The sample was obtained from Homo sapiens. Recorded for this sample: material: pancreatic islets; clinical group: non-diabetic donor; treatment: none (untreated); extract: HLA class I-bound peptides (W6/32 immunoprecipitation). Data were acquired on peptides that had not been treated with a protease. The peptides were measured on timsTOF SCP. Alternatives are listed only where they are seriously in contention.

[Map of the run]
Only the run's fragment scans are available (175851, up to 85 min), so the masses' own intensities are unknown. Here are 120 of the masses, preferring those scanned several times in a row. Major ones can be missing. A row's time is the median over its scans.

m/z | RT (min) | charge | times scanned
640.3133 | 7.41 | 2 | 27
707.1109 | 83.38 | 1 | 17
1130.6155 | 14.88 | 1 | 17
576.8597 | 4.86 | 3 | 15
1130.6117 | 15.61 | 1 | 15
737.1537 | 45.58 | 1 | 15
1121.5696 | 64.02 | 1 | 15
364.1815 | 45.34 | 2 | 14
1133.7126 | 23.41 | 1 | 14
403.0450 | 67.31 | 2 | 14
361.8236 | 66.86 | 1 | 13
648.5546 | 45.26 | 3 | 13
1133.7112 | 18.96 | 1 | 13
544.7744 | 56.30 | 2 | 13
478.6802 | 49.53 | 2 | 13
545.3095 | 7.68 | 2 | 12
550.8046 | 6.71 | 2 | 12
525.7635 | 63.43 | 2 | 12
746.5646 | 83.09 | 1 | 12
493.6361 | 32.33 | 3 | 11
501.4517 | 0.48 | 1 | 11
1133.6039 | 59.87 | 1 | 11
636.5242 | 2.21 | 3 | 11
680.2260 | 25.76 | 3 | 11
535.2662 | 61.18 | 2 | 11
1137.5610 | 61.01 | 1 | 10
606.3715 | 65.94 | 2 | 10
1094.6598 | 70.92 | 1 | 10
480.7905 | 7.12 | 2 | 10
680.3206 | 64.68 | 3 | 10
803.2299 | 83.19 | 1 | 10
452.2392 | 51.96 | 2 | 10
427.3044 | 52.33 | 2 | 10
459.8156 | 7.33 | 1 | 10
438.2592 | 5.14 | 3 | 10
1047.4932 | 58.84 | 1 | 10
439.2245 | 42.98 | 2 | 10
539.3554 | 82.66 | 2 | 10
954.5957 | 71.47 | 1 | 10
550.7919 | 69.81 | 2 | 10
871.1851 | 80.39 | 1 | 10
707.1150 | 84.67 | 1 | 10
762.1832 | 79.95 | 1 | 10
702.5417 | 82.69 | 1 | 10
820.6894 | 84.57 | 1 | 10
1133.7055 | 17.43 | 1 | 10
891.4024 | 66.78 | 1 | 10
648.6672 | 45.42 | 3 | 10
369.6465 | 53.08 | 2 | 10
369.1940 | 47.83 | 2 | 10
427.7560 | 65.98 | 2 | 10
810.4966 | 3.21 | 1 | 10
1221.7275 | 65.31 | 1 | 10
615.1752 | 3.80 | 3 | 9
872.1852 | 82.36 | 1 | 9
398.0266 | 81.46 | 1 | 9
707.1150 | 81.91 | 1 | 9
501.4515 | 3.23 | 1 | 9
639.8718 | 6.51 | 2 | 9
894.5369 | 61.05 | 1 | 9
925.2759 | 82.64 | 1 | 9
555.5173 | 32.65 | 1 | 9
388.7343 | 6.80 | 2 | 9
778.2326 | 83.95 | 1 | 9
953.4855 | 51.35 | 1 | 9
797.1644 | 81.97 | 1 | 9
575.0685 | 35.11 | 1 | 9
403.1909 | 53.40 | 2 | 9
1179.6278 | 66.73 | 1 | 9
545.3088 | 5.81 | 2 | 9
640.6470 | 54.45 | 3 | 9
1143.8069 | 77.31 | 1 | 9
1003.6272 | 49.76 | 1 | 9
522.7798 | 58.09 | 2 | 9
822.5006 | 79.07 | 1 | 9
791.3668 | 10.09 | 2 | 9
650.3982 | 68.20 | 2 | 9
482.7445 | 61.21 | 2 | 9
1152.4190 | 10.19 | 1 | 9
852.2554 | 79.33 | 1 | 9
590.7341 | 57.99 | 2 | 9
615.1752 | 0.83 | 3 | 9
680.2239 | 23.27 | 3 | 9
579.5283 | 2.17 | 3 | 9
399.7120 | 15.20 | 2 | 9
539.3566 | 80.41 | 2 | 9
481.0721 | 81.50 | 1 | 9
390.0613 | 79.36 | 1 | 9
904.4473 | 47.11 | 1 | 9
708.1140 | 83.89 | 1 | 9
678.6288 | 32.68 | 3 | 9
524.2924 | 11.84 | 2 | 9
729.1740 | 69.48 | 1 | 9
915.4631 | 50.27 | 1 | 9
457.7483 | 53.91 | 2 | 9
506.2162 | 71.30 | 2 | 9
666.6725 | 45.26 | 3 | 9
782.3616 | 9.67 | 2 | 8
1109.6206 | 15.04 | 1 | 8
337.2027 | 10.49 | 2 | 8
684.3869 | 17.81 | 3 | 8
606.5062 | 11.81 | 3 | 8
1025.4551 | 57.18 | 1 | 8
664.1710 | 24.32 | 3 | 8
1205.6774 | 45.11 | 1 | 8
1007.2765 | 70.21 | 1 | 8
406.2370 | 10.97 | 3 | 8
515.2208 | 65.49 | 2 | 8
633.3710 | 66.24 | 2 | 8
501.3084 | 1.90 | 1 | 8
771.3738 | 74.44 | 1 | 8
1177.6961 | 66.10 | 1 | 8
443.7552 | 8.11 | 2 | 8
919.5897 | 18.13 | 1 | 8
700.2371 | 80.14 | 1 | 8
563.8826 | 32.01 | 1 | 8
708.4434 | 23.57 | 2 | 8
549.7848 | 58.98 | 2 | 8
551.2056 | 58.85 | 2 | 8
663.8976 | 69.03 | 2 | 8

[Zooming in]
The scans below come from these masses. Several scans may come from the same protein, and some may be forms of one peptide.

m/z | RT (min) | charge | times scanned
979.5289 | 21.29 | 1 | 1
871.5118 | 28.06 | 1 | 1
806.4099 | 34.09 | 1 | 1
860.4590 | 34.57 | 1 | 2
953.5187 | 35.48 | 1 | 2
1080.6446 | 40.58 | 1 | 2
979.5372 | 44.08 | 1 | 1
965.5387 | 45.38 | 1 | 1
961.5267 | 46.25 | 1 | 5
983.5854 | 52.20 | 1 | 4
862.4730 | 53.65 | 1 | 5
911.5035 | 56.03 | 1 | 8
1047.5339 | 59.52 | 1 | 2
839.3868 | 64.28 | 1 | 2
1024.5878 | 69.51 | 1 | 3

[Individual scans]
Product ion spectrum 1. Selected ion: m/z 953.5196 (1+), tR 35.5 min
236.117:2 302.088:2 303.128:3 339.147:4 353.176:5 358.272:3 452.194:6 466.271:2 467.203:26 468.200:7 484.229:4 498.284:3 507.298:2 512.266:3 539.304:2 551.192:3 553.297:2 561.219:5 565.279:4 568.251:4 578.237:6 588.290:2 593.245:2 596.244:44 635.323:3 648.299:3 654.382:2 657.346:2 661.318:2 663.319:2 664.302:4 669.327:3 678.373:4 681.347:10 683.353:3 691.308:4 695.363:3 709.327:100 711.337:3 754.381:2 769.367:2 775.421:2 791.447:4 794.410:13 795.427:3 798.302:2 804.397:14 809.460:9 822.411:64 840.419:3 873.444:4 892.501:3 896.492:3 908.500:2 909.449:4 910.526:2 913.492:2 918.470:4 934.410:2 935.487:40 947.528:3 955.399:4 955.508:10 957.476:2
Possible identities:
1. GSHGQELLI: almost certain
Annotated peaks:
709.327,b(7)
822.411,b(8)
596.244,b(6)
935.487,p-H2O
467.203,b(5)
804.397,b(8)-H2O
794.410,a(8)
809.460,y(7)
468.200,b(5) isotope
578.237,b(6)-H2O
452.194,int HGQE
691.308,b(7)-H2O
339.147,b(4)
791.447,y(7)-H2O
568.251,a(6)
896.492,y(8)
795.427,a(8) isotope
358.272,y(3)
654.382,y(6)-H2O

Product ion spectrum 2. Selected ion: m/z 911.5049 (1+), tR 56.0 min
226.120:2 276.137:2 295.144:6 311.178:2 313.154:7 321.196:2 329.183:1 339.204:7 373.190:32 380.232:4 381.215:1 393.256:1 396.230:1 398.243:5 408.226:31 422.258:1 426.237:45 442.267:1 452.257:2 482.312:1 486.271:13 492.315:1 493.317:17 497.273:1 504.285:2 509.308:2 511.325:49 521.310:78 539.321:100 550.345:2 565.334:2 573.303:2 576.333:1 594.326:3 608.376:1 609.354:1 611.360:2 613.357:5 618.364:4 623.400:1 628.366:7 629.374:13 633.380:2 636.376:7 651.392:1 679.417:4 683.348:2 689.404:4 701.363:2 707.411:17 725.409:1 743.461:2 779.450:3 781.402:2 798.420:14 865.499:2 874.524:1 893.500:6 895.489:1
Possible identities:
1. LPQSLPAW: almost certain
Annotated peaks:
539.321,b(5)
521.310,b(5)-H2O
511.325,a(5)
426.237,b(4)
373.190,y(3)
408.226,b(4)-H2O
707.411,b(7)
798.420,y(7)
486.271,y(4)
313.154,int PQS
636.376,b(6)
339.204,b(3)
893.500,p-H2O
295.144,int PQS-H2O
398.243,a(4)
618.364,b(6)-H2O
689.404,b(7)-H2O
679.417,a(7)
594.326,int PQSLPA
311.178,int QSL-H2O
226.120,int PQ
683.348,y(6)-H2O
701.363,y(6)
573.303,y(5)
781.402,y(7)-NH3
276.137,y(2)
608.376,a(6)
329.183,int QSL

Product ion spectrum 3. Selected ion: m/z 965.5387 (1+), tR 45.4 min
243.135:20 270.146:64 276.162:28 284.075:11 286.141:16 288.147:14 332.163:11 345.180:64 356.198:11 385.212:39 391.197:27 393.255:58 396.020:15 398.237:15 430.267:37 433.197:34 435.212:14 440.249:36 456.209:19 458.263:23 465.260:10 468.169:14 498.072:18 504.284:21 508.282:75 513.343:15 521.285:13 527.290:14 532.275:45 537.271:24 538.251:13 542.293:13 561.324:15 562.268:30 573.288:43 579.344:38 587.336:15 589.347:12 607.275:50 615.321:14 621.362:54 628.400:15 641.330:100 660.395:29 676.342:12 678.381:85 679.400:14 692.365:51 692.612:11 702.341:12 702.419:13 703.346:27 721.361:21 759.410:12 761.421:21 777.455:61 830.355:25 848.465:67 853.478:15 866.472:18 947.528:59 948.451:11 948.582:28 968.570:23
Possible identities:
1. STVGIDFKV: almost certain
Annotated peaks:
678.381,y(6)
508.282,y(4)
848.465,b(8)
345.180,b(4)
777.455,y(7)
947.528,p-H2O
393.255,y(3)
621.362,y(5)
573.288,b(6)
385.212,int VGID
430.267,a(5)
440.249,b(5)-H2O
660.395,y(6)-H2O
391.197,int DFK
458.263,b(5)
504.284,int IDFK
286.141,int GID
288.147,b(3)
702.341,b(7)-H2O

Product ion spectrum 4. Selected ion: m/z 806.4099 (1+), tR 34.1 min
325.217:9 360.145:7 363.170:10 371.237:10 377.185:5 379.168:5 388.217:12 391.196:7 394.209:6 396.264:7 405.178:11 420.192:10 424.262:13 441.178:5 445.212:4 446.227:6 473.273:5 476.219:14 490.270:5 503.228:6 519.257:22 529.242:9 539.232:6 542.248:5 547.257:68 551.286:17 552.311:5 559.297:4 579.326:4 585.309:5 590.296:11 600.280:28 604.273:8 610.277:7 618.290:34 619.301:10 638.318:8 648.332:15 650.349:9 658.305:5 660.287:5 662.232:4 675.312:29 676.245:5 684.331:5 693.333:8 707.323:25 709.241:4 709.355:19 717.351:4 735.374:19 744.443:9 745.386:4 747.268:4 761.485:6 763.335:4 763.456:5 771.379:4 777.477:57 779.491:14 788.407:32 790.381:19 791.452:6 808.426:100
Possible identities:
1. APSYGAAGL: almost certain
Annotated peaks:
547.257,b(6)
618.290,b(7)
788.407,p-H2O
675.312,b(8)
600.280,b(7)-H2O
519.257,a(6)
735.374,y(8)
551.286,y(6)
476.219,b(5)
388.217,y(5)
590.296,a(7)
405.178,int PSYG
363.170,int YGAA
619.301,b(7) isotope
529.242,b(6)-H2O
638.318,y(7)
379.168,int SYGA
717.351,y(8)-H2O

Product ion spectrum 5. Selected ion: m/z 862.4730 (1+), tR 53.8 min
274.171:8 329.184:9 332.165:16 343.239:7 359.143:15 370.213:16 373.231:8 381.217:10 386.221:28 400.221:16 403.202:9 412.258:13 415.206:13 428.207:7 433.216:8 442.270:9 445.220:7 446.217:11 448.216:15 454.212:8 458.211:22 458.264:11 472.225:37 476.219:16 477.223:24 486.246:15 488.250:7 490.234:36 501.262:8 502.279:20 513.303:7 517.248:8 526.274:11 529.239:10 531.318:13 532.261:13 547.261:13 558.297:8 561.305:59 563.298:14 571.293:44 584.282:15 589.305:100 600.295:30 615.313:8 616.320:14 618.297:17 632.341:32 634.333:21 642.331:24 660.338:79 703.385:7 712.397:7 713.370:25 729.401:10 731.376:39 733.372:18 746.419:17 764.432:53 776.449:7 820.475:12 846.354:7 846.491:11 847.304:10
Possible identities:
1. SMITGVAAL: almost certain
Annotated peaks:
589.305,b(6)
660.338,b(7)
561.305,a(6)
571.293,b(6)-H2O
731.376,b(8)
472.225,b(5)-H2O
490.234,b(5)
632.341,a(7)
713.370,b(8)-H2O
642.331,b(7)-H2O
332.165,b(3)
531.318,y(6)
415.206,b(4)-H2O
329.184,int TGVA
403.202,int MITG
433.216,b(4)
274.171,y(3)
513.303,y(6)-H2O
703.385,a(8)

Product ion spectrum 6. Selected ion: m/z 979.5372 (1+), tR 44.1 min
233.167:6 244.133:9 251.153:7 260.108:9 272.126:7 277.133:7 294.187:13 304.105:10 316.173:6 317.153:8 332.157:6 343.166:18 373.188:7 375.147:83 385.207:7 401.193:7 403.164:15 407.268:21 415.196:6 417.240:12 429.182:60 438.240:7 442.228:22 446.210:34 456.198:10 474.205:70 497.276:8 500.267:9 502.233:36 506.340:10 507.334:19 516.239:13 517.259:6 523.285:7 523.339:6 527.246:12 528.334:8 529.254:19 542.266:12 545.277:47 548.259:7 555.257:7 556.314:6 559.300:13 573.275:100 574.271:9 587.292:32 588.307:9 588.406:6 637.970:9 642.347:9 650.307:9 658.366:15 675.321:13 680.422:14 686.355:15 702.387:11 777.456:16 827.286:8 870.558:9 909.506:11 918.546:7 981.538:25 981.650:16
Possible identities:
1. AMGDVVIFK: almost certain
Annotated peaks:
573.275,b(6)
474.205,b(5)
545.277,a(6)
446.210,a(5)
407.268,y(3)
777.456,y(7)
403.164,int MGDV
686.355,b(7)
658.366,a(7)
294.187,y(2)
456.198,b(5)-H2O
506.340,y(4)
260.108,b(3)
574.271,b(6) isotope
272.126,int GDV
555.257,b(6)-H2O

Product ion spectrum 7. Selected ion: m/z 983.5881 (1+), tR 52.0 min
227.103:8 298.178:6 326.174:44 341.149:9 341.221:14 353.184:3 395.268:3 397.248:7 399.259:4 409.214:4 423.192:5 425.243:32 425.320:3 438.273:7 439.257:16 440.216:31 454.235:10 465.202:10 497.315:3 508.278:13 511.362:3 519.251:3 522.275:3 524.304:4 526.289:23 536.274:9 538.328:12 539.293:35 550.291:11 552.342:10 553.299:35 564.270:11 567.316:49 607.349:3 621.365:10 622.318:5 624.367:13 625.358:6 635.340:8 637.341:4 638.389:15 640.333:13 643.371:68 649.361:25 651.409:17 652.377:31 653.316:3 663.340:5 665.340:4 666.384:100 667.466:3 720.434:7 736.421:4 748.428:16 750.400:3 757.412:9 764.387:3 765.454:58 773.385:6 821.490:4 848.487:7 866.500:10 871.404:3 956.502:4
Possible identities:
1. ILNPEVVTV: almost certain
Annotated peaks:
666.384,b(6)
643.371,y(6)
765.454,b(7)
567.316,b(5)
326.174,int PEV
425.243,int PEVV
440.216,int NPEV
649.361,b(6)-NH3
526.289,int PEVVT
748.428,b(7)-NH3
638.389,a(6)
341.221,b(3)
550.291,b(5)-NH3
866.500,b(8)
454.235,int LNPE
757.412,y(7)
341.149,int NPE
227.103,int PE
438.273,b(4)
848.487,b(8)-H2O
625.358,y(6)-H2O
399.259,y(4)-H2O

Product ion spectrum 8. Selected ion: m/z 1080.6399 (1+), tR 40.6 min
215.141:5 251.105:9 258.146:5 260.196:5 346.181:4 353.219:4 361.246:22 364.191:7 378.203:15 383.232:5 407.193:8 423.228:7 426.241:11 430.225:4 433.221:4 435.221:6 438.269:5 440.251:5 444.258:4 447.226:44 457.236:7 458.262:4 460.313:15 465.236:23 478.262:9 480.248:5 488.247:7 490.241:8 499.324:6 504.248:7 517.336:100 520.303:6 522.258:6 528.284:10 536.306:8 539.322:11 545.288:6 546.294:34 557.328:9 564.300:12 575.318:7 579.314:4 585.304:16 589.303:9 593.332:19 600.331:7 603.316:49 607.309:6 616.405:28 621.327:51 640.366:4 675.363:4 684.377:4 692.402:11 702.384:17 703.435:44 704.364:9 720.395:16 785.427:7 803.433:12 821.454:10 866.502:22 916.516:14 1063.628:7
Possible identities:
1. YSITVKELK: almost certain
Annotated peaks:
517.336,y(4)
447.226,b(4)-H2O
546.294,b(5)-H2O
616.405,y(5)
465.236,b(4)
916.516,b(8)-H2O
564.300,b(5)
803.433,b(7)-H2O
692.402,b(6)
821.454,b(7)
251.105,b(2)
536.306,a(5)
364.191,b(3)
1063.628,p-NH3
499.324,y(4)-H2O
260.196,y(2)
458.262,int TVKE
675.363,b(6)-NH3

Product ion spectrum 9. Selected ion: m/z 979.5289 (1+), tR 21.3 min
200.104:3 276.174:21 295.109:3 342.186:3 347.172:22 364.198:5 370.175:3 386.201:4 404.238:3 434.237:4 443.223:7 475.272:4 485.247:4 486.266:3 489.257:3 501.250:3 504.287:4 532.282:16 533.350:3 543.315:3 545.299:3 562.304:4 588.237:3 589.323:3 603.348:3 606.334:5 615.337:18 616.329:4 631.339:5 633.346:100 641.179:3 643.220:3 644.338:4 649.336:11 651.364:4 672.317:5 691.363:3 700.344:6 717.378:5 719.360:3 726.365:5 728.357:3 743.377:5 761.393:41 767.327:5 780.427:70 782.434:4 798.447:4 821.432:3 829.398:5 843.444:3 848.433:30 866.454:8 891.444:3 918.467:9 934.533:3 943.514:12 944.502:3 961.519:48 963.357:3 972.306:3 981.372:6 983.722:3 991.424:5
Possible identities:
1. AQFKGTQSL: almost certain
Annotated peaks:
633.346,b(6)
780.427,y(7)
961.519,p-H2O
761.393,b(7)
848.433,b(8)
347.172,b(3)
276.174,int FK
615.337,b(6)-H2O
532.282,b(5)
743.377,b(7)-H2O
434.237,int FKGT
504.287,a(5)
475.272,b(4)
616.329,b(6)-NH3
891.444,y(8)-NH3
200.104,b(2)

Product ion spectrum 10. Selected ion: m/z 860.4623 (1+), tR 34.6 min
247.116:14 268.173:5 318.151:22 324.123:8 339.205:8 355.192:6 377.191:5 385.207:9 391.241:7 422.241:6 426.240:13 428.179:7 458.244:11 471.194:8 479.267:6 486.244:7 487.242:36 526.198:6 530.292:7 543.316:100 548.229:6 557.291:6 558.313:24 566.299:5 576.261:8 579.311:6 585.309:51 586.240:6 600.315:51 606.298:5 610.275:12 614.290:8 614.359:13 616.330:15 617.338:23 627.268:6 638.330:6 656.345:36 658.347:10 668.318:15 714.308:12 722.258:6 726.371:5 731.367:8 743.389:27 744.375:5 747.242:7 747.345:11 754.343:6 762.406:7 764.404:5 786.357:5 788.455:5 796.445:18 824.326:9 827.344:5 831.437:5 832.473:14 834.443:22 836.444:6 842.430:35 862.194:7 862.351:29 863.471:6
Possible identities:
1. M[Oxidation]VAPAVASV: almost certain
Annotated peaks:
543.316,y(6)
585.309,b(6)
656.345,b(7)
842.430,p-H2O
743.389,b(8)
318.151,b(3)
247.116,b(2)
614.359,y(7)
426.240,int PAVAS
458.244,a(5)
339.205,int VAPA
486.244,b(5)
422.241,b(5)-CH4SO
638.330,b(7)-H2O
268.173,int VAP

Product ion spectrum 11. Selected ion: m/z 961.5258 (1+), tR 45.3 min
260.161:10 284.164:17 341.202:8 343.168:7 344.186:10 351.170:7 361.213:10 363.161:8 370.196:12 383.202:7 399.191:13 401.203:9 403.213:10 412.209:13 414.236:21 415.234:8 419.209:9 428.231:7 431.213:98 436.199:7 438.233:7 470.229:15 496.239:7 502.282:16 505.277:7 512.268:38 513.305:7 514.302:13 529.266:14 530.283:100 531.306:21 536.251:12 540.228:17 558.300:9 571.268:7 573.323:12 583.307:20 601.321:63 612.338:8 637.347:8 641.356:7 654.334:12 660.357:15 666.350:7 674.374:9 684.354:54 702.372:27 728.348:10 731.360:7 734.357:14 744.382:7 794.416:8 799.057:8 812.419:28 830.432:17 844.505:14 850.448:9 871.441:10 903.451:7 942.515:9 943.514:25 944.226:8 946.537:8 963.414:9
Possible identities:
1. STIEVATQL: almost certain
Annotated peaks:
530.283,b(5)
431.213,b(4)
601.321,b(6)
684.354,b(7)-H2O
512.268,b(5)-H2O
812.419,b(8)-H2O
702.372,b(7)
943.514,p-H2O
531.306,y(5)
414.236,y(4)-H2O
583.307,b(6)-H2O
830.432,b(8)
502.282,a(5)
660.357,y(6)
573.323,a(6)
403.213,a(4)
260.161,y(2)
344.186,int TIE
361.213,y(3)
674.374,a(7)
401.203,int EVAT
415.234,y(4)-H2O isotope
513.305,y(5)-H2O

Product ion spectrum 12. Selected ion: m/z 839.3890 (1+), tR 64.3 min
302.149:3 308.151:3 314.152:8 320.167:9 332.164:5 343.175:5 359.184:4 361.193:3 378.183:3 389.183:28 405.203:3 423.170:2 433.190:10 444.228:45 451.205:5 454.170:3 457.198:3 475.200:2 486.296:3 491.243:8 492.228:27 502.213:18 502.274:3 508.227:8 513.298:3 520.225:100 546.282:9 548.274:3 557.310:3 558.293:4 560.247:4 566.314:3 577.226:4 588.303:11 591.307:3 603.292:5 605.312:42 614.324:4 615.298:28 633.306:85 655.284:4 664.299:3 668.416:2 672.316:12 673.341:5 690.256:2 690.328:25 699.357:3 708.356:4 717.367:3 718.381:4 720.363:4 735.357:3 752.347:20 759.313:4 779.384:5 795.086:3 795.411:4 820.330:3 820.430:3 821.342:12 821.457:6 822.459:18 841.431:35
Possible identities:
1. SPFGMLGM: almost certain
Annotated peaks:
520.225,b(5)
633.306,b(6)
605.312,a(6)
389.183,b(4)
615.298,b(6)-H2O
492.228,a(5)
690.328,b(7)
752.347,y(7)
502.213,b(5)-H2O
672.316,b(7)-H2O
433.190,y(4)-H2O
320.167,y(3)
546.282,int PFGML
508.227,y(5)
451.205,y(4)
603.292,int PFGMLG
332.164,b(3)
302.149,y(3)-H2O
361.193,a(4)

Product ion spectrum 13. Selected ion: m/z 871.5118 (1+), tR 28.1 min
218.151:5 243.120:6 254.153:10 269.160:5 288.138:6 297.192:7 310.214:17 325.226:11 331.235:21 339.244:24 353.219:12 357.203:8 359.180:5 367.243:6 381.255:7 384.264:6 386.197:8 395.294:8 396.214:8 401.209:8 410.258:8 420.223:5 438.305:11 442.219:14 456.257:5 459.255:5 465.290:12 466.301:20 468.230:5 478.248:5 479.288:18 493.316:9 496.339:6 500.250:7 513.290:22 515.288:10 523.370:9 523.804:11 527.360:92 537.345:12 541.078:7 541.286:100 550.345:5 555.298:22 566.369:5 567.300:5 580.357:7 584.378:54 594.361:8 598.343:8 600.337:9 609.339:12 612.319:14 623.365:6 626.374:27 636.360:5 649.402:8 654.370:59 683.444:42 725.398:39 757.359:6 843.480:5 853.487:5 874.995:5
Possible identities:
1. GMVGPVIAK: almost certain
Annotated peaks:
541.286,b(6)
527.360,y(5)
654.370,b(7)
584.378,y(6)
683.444,y(7)
725.398,b(8)
626.374,a(7)
513.290,a(6)
331.235,y(3)
310.214,int PVI
442.219,b(5)
353.219,int VGPV
254.153,int VGP
381.255,int PVIA
288.138,b(3)
853.487,p-H2O
218.151,y(2)
636.360,b(7)-H2O

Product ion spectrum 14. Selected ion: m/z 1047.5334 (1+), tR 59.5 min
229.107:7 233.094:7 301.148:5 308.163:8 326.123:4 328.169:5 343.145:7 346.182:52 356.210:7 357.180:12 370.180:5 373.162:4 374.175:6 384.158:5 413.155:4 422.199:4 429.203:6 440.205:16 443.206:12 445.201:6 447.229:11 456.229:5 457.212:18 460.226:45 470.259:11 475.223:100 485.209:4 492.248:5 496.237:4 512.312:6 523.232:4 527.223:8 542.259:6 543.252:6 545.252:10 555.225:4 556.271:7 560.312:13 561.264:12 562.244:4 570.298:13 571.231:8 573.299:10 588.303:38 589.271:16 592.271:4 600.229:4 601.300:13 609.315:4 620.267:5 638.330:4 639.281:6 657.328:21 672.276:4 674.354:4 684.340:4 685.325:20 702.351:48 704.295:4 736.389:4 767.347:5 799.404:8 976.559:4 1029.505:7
Possible identities:
1. TMIEINPMV: about even
2. MTLELPWSA: less likely
Another sequence also explains some of the peaks.
Annotated peaks, assuming the first:
475.223,b(4)
346.182,b(3)
702.351,b(6)
460.226,y(4)
588.303,b(5)
685.325,b(6)-NH3
457.212,b(4)-H2O
570.298,b(5)-H2O
560.312,a(5)
443.206,y(4)-NH3
357.180,int EIN
447.229,a(4)
470.259,int IEIN
573.299,y(5)
799.404,b(7)
343.145,int NPM
233.094,b(2)
556.271,y(5)-NH3
1029.505,p-H2O
374.175,int MIE
328.169,y(3)-H2O
456.229,int INPM
684.340,b(6)-H2O
674.354,a(6)

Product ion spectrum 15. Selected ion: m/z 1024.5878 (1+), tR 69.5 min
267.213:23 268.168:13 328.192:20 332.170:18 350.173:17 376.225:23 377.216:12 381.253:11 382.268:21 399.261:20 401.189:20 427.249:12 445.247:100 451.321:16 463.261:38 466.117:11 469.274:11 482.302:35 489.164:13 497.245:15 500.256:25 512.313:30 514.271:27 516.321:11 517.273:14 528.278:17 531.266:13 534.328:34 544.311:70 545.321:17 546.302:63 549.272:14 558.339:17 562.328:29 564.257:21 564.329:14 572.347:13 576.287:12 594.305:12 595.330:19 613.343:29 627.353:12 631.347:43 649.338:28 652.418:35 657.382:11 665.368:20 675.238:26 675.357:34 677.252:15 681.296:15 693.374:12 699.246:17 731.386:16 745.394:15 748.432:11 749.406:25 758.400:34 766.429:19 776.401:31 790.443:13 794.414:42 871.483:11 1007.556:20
Possible identities:
1. VLYSVMTLV: almost certain
Annotated peaks:
445.247,b(4)-H2O
544.311,b(5)-H2O
631.347,y(6)-H2O
794.414,b(7)
463.261,b(4)
534.328,a(5)
675.357,b(6)-H2O
776.401,b(7)-H2O
562.328,b(5)
376.225,b(3)
665.368,a(6)
1007.556,p-NH3
766.429,a(7)
332.170,int VMT
545.321,b(5)-H2O isotope
350.173,int YSV
693.374,b(6)

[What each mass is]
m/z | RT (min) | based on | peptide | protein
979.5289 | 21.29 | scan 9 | AQFKGTQSL | TASOR
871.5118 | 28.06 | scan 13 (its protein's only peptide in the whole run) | GMVGPVIAK | SLC17A5 (rests on one peptide)
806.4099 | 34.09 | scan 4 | APSYGAAGL | JUN
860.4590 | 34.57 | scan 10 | M[Oxidation]VAPAVASV | JUN
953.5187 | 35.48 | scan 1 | GSHGQELLI | NBEA (or a close relative)
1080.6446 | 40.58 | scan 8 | YSITVKELK | NBEA
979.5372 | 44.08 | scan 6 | AMGDVVIFK | TASOR
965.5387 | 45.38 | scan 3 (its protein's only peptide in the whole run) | STVGIDFKV | RAB3B (or a close relative) (rests on one peptide)
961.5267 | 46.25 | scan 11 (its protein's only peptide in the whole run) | STIEVATQL | RAPGEF6 (rests on one peptide)
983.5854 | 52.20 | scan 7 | ILNPEVVTV | TASOR
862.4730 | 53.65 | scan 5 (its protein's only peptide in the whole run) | SMITGVAAL | SLC1A1 (rests on one peptide)
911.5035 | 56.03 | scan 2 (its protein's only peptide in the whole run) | LPQSLPAW | XBP1 (rests on one peptide)
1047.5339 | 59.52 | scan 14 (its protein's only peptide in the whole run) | TMIEINPMV (uncertain) | SUCLA2, if the peptide is right (rests on one peptide)
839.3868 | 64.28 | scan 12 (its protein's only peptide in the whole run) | SPFGMLGM | MLF2 (rests on one peptide)
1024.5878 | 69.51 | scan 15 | VLYSVMTLV | SSR3

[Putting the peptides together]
- Scans 1 and 8: 2 peptides of Neurobeachin (NBEA, Q8NFP9). These scans cover residues 188-196 and 1916-1924 of its 2946 residues. 1 of the peptides could also come from a close relative.
- Scans 4 and 10: 2 peptides of Transcription factor Jun (JUN, P05412). These scans cover residues 142-150 and 187-195 of its 331 residues.
- Scans 6, 7 and 9: 3 peptides of Protein TASOR (TASOR, Q9UK61). These scans cover residues 234-242, 836-844 and 1335-1343 of its 1670 residues.